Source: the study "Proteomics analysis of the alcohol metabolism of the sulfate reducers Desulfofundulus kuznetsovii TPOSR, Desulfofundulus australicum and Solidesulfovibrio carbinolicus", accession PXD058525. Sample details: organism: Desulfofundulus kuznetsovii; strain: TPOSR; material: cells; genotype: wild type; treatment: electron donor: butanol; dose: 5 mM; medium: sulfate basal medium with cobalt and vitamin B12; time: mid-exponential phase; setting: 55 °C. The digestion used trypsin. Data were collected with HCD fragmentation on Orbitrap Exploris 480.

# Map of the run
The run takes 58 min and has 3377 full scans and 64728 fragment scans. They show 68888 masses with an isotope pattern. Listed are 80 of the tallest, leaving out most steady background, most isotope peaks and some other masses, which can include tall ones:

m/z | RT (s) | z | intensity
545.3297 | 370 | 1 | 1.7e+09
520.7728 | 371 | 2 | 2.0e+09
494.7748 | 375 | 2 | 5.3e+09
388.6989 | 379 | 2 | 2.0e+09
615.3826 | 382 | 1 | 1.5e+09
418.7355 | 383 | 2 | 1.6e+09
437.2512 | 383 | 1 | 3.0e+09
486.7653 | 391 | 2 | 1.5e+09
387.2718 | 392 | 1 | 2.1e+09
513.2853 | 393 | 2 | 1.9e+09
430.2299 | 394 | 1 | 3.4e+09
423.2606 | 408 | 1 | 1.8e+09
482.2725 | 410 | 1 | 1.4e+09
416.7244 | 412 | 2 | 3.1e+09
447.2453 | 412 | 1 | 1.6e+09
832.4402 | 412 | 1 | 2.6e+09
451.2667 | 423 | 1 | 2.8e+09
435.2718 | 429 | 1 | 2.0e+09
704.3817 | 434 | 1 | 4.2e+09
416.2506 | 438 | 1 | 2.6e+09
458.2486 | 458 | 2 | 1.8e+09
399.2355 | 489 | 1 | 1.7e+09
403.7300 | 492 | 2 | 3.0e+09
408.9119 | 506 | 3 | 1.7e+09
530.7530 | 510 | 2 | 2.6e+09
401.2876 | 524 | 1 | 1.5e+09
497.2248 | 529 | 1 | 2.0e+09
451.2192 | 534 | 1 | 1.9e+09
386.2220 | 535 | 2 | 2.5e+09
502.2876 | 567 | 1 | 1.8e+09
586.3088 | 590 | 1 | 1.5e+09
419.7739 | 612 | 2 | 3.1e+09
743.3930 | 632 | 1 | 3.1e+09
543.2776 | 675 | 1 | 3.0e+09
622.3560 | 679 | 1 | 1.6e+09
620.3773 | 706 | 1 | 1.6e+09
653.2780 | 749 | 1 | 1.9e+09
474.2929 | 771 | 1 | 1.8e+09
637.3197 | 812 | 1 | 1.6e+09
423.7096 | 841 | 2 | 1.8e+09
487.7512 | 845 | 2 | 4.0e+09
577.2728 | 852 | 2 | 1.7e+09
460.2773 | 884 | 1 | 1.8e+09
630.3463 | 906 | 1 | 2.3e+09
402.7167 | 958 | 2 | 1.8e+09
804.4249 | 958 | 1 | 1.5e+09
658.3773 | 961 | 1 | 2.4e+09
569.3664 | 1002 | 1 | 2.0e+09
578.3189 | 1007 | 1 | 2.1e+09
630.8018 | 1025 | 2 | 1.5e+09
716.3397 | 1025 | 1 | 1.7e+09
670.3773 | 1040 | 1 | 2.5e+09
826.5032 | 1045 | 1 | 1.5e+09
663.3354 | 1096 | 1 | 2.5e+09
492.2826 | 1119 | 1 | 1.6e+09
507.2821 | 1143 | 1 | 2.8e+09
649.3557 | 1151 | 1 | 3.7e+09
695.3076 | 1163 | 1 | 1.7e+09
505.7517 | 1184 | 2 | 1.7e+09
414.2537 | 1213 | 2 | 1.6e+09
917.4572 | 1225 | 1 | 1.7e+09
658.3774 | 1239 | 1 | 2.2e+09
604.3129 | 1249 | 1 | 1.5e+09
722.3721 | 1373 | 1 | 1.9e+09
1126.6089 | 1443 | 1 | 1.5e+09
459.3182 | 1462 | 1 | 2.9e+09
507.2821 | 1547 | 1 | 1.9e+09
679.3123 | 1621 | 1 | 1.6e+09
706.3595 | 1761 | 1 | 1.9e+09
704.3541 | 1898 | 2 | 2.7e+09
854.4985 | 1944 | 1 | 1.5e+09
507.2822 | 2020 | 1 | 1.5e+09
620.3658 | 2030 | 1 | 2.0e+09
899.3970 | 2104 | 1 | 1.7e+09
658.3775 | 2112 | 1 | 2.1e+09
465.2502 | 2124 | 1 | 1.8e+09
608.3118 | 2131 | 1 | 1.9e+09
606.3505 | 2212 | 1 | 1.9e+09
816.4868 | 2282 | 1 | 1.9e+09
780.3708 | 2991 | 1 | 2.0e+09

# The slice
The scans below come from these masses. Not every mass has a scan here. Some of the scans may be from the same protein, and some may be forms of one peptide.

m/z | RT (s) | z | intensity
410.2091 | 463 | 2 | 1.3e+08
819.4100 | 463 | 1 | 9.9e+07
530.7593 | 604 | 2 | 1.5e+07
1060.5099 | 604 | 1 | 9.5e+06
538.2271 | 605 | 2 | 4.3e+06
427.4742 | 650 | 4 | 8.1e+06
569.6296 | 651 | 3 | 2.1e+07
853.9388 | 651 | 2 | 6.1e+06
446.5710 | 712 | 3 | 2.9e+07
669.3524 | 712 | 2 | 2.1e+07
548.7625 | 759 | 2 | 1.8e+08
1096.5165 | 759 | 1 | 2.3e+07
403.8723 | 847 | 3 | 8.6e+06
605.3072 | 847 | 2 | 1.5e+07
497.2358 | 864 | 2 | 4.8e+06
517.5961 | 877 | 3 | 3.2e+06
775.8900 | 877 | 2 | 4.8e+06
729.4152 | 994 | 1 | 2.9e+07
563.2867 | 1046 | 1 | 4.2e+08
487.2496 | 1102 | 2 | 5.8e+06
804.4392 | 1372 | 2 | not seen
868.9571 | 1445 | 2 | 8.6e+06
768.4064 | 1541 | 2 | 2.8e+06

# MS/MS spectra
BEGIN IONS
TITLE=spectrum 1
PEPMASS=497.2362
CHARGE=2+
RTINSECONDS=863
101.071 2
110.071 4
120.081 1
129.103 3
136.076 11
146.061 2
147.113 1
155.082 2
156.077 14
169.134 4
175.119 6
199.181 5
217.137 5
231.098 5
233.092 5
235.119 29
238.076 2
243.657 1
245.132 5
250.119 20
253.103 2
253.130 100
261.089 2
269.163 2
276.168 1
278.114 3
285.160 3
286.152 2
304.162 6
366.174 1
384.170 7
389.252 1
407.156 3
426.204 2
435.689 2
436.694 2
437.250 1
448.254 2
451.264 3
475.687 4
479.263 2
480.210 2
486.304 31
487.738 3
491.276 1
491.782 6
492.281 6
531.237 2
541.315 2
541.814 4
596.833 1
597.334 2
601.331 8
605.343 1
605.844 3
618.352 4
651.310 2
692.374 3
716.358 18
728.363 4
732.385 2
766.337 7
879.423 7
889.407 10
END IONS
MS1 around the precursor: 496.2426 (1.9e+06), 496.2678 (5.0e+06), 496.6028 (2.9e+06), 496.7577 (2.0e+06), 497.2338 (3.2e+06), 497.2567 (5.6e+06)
Leading candidate: NYDDPLTR (0.50); alternatively NYDDPITR (0.50)
Marked peaks (first sequence): 136.076: Imm-Y | 175.119: y1 | 243.657: y4 2+ | 250.119: a2 | 261.089: b2-NH3 | 276.168: y2 | 278.114: b2 | 389.252: y3 | 486.304: y4 | 601.331: y5 | 716.358: y6 | 879.423: y7

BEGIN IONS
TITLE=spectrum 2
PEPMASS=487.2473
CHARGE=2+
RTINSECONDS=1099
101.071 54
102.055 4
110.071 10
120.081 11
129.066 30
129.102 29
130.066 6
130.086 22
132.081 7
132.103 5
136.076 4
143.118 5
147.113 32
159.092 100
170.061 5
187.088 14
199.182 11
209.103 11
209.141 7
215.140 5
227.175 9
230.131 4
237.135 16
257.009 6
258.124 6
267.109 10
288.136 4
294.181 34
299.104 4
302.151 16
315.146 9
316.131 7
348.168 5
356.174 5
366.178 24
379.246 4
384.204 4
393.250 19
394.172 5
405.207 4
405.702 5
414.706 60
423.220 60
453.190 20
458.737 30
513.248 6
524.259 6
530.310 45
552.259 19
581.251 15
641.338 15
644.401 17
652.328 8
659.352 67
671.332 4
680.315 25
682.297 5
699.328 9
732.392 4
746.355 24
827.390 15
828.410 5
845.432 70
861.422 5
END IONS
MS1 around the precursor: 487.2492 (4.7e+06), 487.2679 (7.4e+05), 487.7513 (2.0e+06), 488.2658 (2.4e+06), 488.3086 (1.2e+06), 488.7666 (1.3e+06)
Leading candidate: GAWEHVFK (0.99)
Marked peaks: 101.071: a2 | 102.055: Imm-E | 110.071: Imm-H | 120.081: Imm-F | 129.066: b2 | 129.102: y1-H2O | 130.086: y1-NH3 | 147.113: y1 | 159.092: Imm-W | 209.141: int(HV-CO) | 230.131: int(AW-CO) | 237.135: int(HV) | 258.124: int(AW) | 267.109: int(EH) | 288.136: int(WE-CO) | 294.181: y2 | 315.146: b3 | 316.131: int(WE) | 348.168: int(EHV-H2O) | 366.178: int(EHV) | 384.204: int(HVF) | 393.250: y3 | 414.706: y6-NH3 2+ | 423.220: y6 2+ | 453.190: int(WEH) | 458.737: y7 2+ | 513.248: int(EHVF) | 530.310: y4 | 552.259: int(WEHV) | 581.251: b5 | 641.338: y5-H2O | 659.352: y5 | 680.315: b6 | 827.390: b7 | 828.410: y6-NH3 | 845.432: y6

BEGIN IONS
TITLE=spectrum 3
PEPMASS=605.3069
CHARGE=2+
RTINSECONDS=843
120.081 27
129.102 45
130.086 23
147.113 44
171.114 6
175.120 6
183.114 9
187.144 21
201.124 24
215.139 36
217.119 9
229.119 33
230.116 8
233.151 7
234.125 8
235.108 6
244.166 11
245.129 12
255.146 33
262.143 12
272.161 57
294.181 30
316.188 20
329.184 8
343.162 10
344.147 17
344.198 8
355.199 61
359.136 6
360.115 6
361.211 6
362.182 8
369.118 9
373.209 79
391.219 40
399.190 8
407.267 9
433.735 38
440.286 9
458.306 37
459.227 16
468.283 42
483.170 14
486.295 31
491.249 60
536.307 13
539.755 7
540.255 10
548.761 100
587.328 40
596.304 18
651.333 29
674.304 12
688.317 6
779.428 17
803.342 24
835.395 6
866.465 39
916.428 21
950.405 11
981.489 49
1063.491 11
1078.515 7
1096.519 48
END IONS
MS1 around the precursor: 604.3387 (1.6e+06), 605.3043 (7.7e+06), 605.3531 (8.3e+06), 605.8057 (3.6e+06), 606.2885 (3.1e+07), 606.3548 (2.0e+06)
Leading candidate: LDDSKDELFK (0.99)
Marked peaks: 120.081: Imm-F | 129.102: y1-H2O | 130.086: y1-NH3 | 147.113: y1 | 201.124: a2 | 229.119: b2 | 294.181: y2 | 344.147: b3 | 407.267: y3 | 433.735: y7 2+ | 491.249: y8 2+ | 536.307: y4 | 539.755: y9-H2O 2+ | 540.255: y9-NH3 2+ | 548.761: y9 2+ | 596.304: precursor-H2O 2+ | 651.333: y5 | 674.304: b6 | 779.428: y6 | 803.342: b7 | 866.465: y7 | 916.428: b8 | 981.489: y8 | 1063.491: b9 | 1078.515: y9-H2O | 1096.519: y9

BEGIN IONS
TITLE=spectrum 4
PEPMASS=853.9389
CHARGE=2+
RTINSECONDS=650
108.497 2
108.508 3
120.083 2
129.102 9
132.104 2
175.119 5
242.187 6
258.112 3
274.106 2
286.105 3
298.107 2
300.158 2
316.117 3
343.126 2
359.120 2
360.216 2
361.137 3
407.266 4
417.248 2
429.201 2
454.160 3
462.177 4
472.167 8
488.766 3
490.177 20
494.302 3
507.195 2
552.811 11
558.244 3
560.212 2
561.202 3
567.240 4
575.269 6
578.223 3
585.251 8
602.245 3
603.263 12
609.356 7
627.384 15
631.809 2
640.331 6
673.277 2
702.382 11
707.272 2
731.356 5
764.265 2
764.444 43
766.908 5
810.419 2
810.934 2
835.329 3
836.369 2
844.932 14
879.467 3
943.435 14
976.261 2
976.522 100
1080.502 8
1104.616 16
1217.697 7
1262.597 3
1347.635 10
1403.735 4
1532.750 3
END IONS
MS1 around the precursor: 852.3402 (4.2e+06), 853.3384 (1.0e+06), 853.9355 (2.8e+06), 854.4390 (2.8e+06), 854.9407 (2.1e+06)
Leading candidate: SSEGELKPDHPLIER (0.99)
Marked peaks: 175.119: y1 | 242.187: int(LK) | 274.106: int(SEG) | 286.105: b3-H2O | 300.158: int(GEL) | 343.126: b4-H2O | 361.137: b4 | 417.248: y3 | 429.201: int(EGEL) | 472.167: b5-H2O | 488.766: y8 2+ | 490.177: b5 | 552.811: y9 2+ | 575.269: a6 | 585.251: b6-H2O | 603.263: b6 | 609.356: y10 2+ | 627.384: y5 | 702.382: y12 2+ | 731.356: b7 | 764.444: y6 | 766.908: y13 2+ | 810.419: y14 2+ | 844.932: precursor-H2O 2+ | 879.467: y7 | 943.435: b9 | 976.522: y8 | 1080.502: b10 | 1104.616: y9 | 1217.697: y10 | 1403.735: b13 | 1532.750: b14

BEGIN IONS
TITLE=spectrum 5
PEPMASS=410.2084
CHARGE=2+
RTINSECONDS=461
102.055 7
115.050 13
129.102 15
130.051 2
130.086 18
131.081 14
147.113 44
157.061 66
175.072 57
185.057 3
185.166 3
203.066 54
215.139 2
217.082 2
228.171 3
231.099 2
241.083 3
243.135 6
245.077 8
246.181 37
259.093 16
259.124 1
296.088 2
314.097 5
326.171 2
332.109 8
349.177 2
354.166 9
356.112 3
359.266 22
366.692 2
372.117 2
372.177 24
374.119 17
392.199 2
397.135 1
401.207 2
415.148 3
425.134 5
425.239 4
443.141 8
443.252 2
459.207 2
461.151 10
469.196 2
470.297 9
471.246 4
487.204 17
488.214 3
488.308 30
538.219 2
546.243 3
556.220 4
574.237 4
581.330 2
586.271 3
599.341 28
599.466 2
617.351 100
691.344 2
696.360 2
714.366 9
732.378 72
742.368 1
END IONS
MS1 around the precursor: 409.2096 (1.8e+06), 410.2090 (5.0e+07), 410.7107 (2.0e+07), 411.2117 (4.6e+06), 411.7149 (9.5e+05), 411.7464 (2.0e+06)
Leading candidate: SDEELVK (0.99)
Marked peaks: 102.055: Imm-E | 129.102: y1-H2O | 130.086: y1-NH3 | 147.113: y1 | 175.072: a2 | 185.057: b2-H2O | 203.066: b2 | 215.139: int(EL-CO) | 217.082: int(DE-CO) | 228.171: y2-H2O | 231.099: int(EE-CO) | 241.083: int(EE-H2O) | 243.135: int(EL) | 245.077: int(DE) | 246.181: y2 | 259.093: int(EE) | 314.097: b3-H2O | 332.109: b3 | 354.166: int(EEL-H2O) | 356.112: int(DEE-H2O) | 359.266: y3 | 366.692: y6 2+ | 372.177: int(EEL) | 374.119: int(DEE) | 401.207: precursor-H2O 2+ | 443.141: b4-H2O | 461.151: b4 | 470.297: y4-H2O | 471.246: int(EELV) | 487.204: int(DEEL) | 488.308: y4 | 546.243: a5 | 556.220: b5-H2O | 574.237: b5 | 599.341: y5-H2O | 617.351: y5 | 714.366: y6-H2O | 732.378: y6

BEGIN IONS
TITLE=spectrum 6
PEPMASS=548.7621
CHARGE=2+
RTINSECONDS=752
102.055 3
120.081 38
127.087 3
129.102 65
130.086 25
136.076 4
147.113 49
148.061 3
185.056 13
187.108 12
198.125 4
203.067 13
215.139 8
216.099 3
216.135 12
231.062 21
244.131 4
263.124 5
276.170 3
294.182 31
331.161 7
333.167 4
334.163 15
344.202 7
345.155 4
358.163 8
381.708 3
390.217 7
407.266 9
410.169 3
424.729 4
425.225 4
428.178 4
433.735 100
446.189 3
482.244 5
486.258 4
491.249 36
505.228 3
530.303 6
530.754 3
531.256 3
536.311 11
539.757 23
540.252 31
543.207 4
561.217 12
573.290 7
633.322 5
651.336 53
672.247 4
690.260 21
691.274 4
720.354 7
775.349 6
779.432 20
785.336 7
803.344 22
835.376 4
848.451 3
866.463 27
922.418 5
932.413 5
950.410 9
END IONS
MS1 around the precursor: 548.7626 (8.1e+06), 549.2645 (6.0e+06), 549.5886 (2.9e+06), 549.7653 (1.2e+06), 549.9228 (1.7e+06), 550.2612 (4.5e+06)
Compared with scan 3, this peptide measures about 113.09 Da lighter. Shared peaks include scan 3's y2, y3, y4, y5, y6, y7, y7 2+ and y8 2+. Shifted by that mass: scan 3's b3 to 231.062 (b2 here), b6 to 561.217 (b5 here), b7 to 690.260 (b6 here), b8 to 803.344 (b7 here), b9 to 950.410 (b8 here).
Leading candidate: DDSKDELFK (0.99)
Marked peaks: 102.055: Imm-E | 120.081: Imm-F | 129.102: y1-H2O | 130.086: y1-NH3 | 147.113: y1 | 198.125: int(SK-H2O) | 203.067: a2 | 216.135: int(SK) | 231.062: b2 | 244.131: int(KD) | 276.170: y2-H2O | 294.182: y2 | 331.161: int(DSK) | 358.163: int(DEL) | 381.708: y6-NH3 2+ | 390.217: y6 2+ | 407.266: y3 | 424.729: y7-H2O 2+ | 425.225: y7-NH3 2+ | 428.178: b4-H2O | 433.735: y7 2+ | 446.189: b4 | 482.244: y8-H2O 2+ | 486.258: int(KDEL) | 491.249: y8 2+ | 505.228: int(DELF) | 536.311: y4 | 539.757: precursor-H2O 2+ | 540.252: precursor-NH3 2+ | 543.207: b5-H2O | 561.217: b5 | 633.322: y5-H2O | 651.336: y5 | 672.247: b6-H2O | 690.260: b6 | 775.349: a7 | 779.432: y6 | 785.336: b7-H2O | 803.344: b7 | 848.451: y7-H2O | 866.463: y7 | 922.418: a8 | 950.410: b8

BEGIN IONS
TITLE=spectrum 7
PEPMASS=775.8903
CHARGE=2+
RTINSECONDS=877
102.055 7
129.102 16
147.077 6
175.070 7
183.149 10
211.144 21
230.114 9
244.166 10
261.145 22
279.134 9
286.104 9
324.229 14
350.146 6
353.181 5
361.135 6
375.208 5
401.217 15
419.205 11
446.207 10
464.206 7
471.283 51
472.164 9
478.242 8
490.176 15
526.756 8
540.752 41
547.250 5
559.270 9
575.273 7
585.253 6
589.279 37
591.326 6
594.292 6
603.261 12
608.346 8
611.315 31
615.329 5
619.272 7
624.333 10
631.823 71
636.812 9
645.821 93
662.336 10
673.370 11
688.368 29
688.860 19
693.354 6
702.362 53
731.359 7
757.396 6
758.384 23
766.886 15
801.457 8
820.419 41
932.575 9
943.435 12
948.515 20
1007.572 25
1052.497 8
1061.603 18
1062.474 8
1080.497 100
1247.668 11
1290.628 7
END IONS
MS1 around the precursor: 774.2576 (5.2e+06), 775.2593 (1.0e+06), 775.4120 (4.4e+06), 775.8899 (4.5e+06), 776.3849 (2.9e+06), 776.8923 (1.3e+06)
Against scan 4, the neutral mass is about 156.10 Da lighter. The peaks in common include that scan's b4, b5, b6, b7, b9 and b10. Moved by the same mass: scan 4's y3 to 261.145 (y2 here), y5 to 471.283 (y4 here), y6 to 608.346 (y5 here), y8 to 820.419 (y7 here), y9 to 948.515 (y8 here).
Leading candidate: SSEGELKPDHPLIE (0.99)
Marked peaks: 102.055: Imm-E | 147.077: a2 | 175.070: b2 | 183.149: int(PL-CO) | 211.144: int(PL) | 261.145: y2 | 286.104: b3-H2O | 324.229: int(PLI) | 350.146: int(PDH) | 361.135: b4 | 471.283: y4 | 472.164: b5-H2O | 478.242: int(KPDH) | 490.176: b5 | 540.752: b10 2+ | 585.253: b6-H2O | 589.279: b11 2+ | 603.261: b6 | 608.346: y5 | 615.329: y11-H2O 2+ | 624.333: y11 2+ | 636.812: b12-H2O 2+ | 645.821: b12 2+ | 673.370: int(PDHPLI) | 688.860: y12 2+ | 693.354: b13-H2O 2+ | 702.362: b13 2+ | 731.359: b7 | 766.886: precursor-H2O 2+ | 820.419: y7 | 943.435: b9 | 948.515: y8 | 1052.497: a10 | 1061.603: y9 | 1062.474: b10-H2O | 1080.497: b10 | 1247.668: y11 | 1290.628: b12

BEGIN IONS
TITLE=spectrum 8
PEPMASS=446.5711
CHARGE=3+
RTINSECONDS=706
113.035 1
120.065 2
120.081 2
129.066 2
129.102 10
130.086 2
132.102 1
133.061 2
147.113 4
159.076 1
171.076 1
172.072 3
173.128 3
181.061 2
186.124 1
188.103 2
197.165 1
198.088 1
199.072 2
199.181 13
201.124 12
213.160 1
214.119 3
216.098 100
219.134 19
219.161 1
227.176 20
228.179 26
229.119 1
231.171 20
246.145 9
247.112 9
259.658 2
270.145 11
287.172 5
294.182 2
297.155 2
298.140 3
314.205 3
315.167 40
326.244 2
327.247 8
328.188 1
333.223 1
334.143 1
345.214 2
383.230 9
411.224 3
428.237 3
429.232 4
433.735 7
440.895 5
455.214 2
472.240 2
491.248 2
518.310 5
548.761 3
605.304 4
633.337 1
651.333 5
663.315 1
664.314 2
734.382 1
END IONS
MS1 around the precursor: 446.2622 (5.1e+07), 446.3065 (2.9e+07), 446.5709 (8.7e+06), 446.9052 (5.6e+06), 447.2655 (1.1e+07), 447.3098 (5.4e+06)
Against scan 3, the neutral mass is about 128.09 Da heavier. Recurring here: that scan's y1, y2, y5, y7 2+, y8 2+ and y9 2+. Shifted by that mass: that scan's b3 to 472.240 (b4 here).
Leading candidate: KLDDSKDELFK (0.90)
Marked peaks: 120.081: Imm-F | 129.102: y1-H2O | 130.086: y1-NH3 | 147.113: y1 | 294.182: y2 | 433.735: y7 2+ | 440.895: precursor-NH3 3+ | 455.214: b4-NH3 | 472.240: b4 | 491.248: y8 2+ | 548.761: y9 2+ | 605.304: y10 2+ | 651.333: y5

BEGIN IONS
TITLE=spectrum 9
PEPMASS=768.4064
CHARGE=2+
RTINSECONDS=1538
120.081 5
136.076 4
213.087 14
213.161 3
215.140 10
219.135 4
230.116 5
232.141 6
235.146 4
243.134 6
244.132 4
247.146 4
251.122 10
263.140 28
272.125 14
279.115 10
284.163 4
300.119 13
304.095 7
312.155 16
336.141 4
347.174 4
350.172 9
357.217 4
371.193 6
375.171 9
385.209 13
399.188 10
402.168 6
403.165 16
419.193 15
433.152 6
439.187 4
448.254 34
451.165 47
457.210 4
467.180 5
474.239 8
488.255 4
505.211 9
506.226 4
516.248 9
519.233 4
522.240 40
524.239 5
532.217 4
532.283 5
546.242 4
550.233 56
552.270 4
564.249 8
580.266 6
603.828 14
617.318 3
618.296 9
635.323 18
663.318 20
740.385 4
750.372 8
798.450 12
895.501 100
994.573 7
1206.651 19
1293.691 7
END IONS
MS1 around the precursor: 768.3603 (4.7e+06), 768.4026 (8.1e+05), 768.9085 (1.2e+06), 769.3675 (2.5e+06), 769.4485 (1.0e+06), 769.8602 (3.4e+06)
Leading candidate: EISPDVPPQLIDGR (0.99)
Marked peaks: 215.140: a2 | 232.141: y2 | 243.134: b2 | 300.119: int(SPD) | 312.155: b3-H2O | 399.188: int(SPDV) | 448.254: y8 2+ | 524.239: b5-H2O | 603.828: y11 2+ | 798.450: y7 | 895.501: y8 | 994.573: y9 | 1206.651: y11 | 1293.691: y12

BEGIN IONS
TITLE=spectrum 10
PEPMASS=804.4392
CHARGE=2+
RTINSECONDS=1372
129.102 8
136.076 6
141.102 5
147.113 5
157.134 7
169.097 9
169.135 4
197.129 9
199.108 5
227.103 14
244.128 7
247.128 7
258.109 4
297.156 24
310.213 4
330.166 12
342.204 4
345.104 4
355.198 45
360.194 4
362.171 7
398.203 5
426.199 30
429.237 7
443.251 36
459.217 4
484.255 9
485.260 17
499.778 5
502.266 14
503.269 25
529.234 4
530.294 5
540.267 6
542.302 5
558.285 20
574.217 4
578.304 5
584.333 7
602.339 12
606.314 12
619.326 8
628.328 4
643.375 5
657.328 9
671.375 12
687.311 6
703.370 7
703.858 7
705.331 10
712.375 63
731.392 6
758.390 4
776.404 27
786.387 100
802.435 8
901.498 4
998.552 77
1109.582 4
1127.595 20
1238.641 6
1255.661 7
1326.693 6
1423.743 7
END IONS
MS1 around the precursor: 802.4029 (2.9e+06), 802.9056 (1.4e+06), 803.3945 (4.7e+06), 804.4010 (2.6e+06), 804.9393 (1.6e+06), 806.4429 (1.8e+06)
Leading candidate: ALPAQEPVANEDLLK (0.99)
Marked peaks: 129.102: y1-H2O | 147.113: y1 | 157.134: a2 | 297.156: int(PAQ) | 342.204: int(DLL) | 426.199: int(PAQE) | 499.778: y9 2+ | 619.326: y11-H2O 2+ | 628.328: y11 2+ | 703.370: y13-H2O 2+ | 703.858: y13-NH3 2+ | 712.375: y13 2+ | 731.392: y6 | 802.435: y7 | 901.498: y8 | 998.552: y9 | 1109.582: y10-H2O | 1127.595: y10 | 1255.661: y11 | 1326.693: y12 | 1423.743: y13

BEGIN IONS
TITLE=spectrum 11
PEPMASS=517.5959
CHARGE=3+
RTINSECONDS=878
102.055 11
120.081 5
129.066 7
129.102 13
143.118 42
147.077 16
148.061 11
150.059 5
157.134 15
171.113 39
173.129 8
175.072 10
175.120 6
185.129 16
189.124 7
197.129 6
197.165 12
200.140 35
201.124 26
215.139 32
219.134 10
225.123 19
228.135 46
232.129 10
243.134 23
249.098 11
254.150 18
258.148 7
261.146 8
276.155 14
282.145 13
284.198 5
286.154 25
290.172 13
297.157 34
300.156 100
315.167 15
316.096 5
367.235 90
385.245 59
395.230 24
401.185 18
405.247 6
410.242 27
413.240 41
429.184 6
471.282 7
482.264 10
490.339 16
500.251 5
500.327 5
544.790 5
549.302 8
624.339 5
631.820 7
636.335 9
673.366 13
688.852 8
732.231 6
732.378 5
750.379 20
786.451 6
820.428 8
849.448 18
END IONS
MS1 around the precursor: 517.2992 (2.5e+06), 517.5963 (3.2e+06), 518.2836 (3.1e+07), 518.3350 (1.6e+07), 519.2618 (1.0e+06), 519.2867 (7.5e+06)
Same neutral mass as scan 7, at another charge and at about the same time. The peaks in common include that scan's b2, y2, y4, y7, y11 2+ and y12 2+.
Leading candidate: SSEGELKPDHPLIE (0.85)
Marked peaks: 102.055: Imm-E | 147.077: a2 | 148.061: y1 | 175.072: b2 | 243.134: y2-H2O | 261.146: y2 | 471.282: y4 | 624.339: y11 2+ | 688.852: y12 2+ | 732.378: y13 2+ | 820.428: y7

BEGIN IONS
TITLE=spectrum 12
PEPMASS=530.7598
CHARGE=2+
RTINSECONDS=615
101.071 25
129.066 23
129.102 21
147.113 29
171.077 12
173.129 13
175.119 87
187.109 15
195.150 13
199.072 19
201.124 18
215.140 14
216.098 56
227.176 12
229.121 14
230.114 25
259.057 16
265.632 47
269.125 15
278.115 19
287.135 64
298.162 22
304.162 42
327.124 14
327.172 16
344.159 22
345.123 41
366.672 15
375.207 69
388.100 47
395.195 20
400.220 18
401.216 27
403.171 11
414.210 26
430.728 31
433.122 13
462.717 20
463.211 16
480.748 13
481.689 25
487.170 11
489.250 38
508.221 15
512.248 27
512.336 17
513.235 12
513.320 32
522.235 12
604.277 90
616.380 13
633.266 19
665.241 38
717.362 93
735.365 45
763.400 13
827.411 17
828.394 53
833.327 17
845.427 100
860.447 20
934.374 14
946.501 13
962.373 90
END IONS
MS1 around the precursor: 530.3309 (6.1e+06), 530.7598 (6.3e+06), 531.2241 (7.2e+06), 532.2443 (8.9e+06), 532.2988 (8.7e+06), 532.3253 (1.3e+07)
Leading candidate: TNQLDNPMK (0.99)
Marked peaks: 101.071: Imm-Q | 129.102: y1-H2O | 147.113: y1 | 199.072: b2-NH3 | 216.098: b2 | 344.159: b3 | 375.207: y3 | 414.210: y7-H2O 2+ | 489.250: y4 | 604.277: y5 | 717.362: y6 | 827.411: y7-H2O | 828.394: y7-NH3 | 845.427: y7

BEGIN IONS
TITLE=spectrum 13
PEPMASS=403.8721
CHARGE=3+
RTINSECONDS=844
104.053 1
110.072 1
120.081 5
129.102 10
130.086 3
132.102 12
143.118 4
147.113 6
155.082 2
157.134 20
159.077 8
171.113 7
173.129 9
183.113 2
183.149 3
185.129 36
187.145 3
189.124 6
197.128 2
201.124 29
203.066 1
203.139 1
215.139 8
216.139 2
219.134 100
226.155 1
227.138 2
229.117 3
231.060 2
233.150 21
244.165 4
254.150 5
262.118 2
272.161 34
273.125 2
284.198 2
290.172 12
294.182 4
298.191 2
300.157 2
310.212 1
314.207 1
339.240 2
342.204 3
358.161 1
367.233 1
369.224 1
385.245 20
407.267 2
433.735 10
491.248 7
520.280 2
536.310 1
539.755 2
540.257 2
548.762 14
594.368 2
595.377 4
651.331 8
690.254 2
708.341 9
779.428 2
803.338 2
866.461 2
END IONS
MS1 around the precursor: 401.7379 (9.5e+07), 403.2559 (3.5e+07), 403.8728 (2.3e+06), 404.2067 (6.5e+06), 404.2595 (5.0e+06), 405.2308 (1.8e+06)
Same neutral mass as scan 3, at another charge and at about the same time. Shared peaks include scan 3's y3, y4, y5, y6, y7, y7 2+, y8 2+ and y9 2+.
Leading candidate: LDDSKDELFK (0.99)
Marked peaks: 120.081: Imm-F | 129.102: y1-H2O | 130.086: y1-NH3 | 147.113: y1 | 201.124: a2 | 229.117: b2 | 294.182: y2 | 358.161: int(DEL) | 407.267: y3 | 433.735: y7 2+ | 491.248: y8 2+ | 536.310: y4 | 539.755: y9-H2O 2+ | 548.762: y9 2+ | 651.331: y5 | 779.428: y6 | 803.338: b7 | 866.461: y7

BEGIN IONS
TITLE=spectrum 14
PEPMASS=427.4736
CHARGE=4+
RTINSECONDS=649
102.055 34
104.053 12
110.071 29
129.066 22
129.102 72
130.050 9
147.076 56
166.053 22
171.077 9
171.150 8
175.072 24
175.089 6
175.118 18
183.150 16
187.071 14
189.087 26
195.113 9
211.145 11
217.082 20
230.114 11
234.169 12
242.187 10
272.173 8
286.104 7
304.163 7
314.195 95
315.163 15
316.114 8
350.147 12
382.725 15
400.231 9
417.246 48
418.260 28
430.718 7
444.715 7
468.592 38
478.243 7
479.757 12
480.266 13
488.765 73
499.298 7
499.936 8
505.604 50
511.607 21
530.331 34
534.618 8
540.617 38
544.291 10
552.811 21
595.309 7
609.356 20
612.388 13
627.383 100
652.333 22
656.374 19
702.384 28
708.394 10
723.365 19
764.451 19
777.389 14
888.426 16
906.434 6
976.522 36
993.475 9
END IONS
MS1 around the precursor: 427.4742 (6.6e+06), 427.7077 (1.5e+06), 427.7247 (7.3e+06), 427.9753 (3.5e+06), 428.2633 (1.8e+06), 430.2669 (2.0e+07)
Same neutral mass as scan 4, at another charge and at about the same time. The peaks in common include that scan's y3, y5, y6, y8, y8 2+, y9 2+, y10 2+ and y12 2+.
Leading candidate: SSEGELKPDHPLIER (0.99)
Marked peaks: 102.055: Imm-E | 110.071: Imm-H | 147.076: a2 | 175.072: b2 | 175.118: y1 | 183.150: int(PL-CO) | 187.071: int(EG) | 189.087: int(SE-CO) | 211.145: int(PL) | 217.082: int(SE) | 242.187: int(LK) | 286.104: b3-H2O | 304.163: y2 | 314.195: y5 2+ | 316.114: int(EGE) | 350.147: int(PDH) | 382.725: y6 2+ | 417.246: y3 | 468.592: y12 3+ | 478.243: int(KPDH) | 479.757: y8-H2O 2+ | 488.765: y8 2+ | 511.607: y13 3+ | 530.331: y4 | 540.617: y14 3+ | 552.811: y9 2+ | 609.356: y10 2+ | 627.383: y5 | 702.384: y12 2+ | 764.451: y6 | 976.522: y8

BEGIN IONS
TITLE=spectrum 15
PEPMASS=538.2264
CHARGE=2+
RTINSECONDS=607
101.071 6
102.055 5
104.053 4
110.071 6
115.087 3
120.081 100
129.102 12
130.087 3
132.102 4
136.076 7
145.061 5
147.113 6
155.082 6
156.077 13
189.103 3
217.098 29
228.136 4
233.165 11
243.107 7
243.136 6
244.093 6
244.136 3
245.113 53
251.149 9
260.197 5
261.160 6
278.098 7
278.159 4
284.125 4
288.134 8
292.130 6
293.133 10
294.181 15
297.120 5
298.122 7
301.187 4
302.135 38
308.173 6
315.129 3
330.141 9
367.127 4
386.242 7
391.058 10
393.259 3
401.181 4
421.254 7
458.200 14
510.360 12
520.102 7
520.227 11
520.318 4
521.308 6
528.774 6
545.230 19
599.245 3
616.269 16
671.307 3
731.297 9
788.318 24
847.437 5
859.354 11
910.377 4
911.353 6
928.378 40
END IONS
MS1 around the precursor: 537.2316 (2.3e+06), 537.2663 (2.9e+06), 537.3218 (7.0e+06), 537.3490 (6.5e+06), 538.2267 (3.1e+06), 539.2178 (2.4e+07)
Leading candidate: no confident match

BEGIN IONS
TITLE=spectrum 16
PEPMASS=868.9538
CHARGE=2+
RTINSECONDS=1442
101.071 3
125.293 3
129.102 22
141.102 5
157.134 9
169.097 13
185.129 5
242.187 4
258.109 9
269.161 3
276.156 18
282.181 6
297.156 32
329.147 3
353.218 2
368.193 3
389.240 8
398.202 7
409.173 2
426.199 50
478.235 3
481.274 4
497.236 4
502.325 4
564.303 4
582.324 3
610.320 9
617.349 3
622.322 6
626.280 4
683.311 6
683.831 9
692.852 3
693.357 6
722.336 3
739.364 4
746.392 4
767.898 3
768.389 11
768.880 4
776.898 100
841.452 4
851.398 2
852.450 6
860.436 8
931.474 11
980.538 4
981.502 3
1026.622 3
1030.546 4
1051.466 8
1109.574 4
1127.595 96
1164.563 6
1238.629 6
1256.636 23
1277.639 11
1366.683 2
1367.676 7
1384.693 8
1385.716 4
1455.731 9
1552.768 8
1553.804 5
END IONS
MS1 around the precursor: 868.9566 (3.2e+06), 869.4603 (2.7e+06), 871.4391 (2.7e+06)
Relative to scan 10, this peptide measures about 129.03 Da heavier. Shifted by that mass, divided by the ion's charge: that scan's y6 to 860.436 (y7 here), y7 to 931.474 (y8 here), y8 to 1030.546 (y9 here), y9 to 1127.595 (y10 here), y9 2+ to 564.303 (y10 2+ here).
Leading candidate: ALPAQEPVANEDLLKE (0.90)
Marked peaks: 101.071: Imm-Q | 141.102: int(PA-CO) | 157.134: a2 | 169.097: int(PA) | 185.129: b2 | 242.187: int(LK) | 258.109: int(QE) | 276.156: y2 | 282.181: b3 | 297.156: int(PAQ) | 329.147: int(AQE) | 353.218: b4 | 389.240: y3 | 426.199: int(PAQE) | 481.274: b5 | 502.325: y4 | 564.303: y10 2+ | 582.324: a6 | 610.320: b6 | 617.349: y5 | 622.322: int(PAQEPV) | 626.280: int(PVANED) | 692.852: y12 2+ | 746.392: y6 | 767.898: y14-H2O 2+ | 768.389: y14-NH3 2+ | 776.898: y14 2+ | 860.436: y7 | 931.474: y8 | 1030.546: y9 | 1109.574: y10-H2O | 1127.595: y10 | 1238.629: y11-H2O | 1256.636: y11 | 1366.683: y12-H2O | 1367.676: y12-NH3 | 1384.693: y12 | 1455.731: y13

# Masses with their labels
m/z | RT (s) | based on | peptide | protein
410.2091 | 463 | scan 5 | SDEELVK | rpmC
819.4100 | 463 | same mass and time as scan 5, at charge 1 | SDEELVK | rpmC
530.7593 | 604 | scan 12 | TNQLDNPMK | rpmC
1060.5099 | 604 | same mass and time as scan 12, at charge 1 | TNQLDNPMK | rpmC
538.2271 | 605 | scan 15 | no label | -
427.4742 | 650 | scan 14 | SSEGELKPDHPLIER | Copper amine oxidase N-terminal domain-containing protein (A0A1M6JYG9)
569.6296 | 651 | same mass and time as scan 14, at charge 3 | SSEGELKPDHPLIER | Copper amine oxidase N-terminal domain-containing protein (A0A1M6JYG9)
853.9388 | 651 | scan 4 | SSEGELKPDHPLIER | Copper amine oxidase N-terminal domain-containing protein (A0A1M6JYG9)
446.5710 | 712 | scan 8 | KLDDSKDELFK | rpmC
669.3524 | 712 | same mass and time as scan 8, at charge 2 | KLDDSKDELFK | rpmC
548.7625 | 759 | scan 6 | DDSKDELFK | rpmC
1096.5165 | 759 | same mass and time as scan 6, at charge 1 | DDSKDELFK | rpmC
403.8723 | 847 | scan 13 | LDDSKDELFK | rpmC
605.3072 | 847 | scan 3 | LDDSKDELFK | rpmC
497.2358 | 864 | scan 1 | NYDDPLTR (I or L uncertain) | murD
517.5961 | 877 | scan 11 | SSEGELKPDHPLIE | Copper amine oxidase N-terminal domain-containing protein (A0A1M6JYG9)
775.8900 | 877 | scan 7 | SSEGELKPDHPLIE | Copper amine oxidase N-terminal domain-containing protein (A0A1M6JYG9)
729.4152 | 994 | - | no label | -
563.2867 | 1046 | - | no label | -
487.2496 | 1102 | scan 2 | GAWEHVFK | Copper amine oxidase N-terminal domain-containing protein (A0A1M6JYG9)
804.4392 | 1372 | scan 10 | ALPAQEPVANEDLLK | Copper amine oxidase N-terminal domain-containing protein (A0A1M6JYG9)
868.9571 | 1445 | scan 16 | ALPAQEPVANEDLLKE | Copper amine oxidase N-terminal domain-containing protein (A0A1M6JYG9)
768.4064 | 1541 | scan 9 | EISPDVPPQLIDGR | Copper amine oxidase N-terminal domain-containing protein (A0A1M6JYG9)

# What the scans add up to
- Scans 2, 4, 7, 9, 10, 11, 14 and 16: 6 peptides of Copper amine oxidase N-terminal domain-containing protein (SAMN02745219_02739, A0A1M6JYG9, Desulfofundulus thermosubterraneus). These scans cover residues 45-58, 213-220, 271-285 and 290-305 of its 354 residues.
- Scans 3, 5, 6, 8, 12 and 13: 5 peptides of Large ribosomal subunit protein uL29 (rpmC, A0A1M6G8I7, Desulfofundulus thermosubterraneus). These scans cover residues 10-27 and 34-42 of its 67 residues.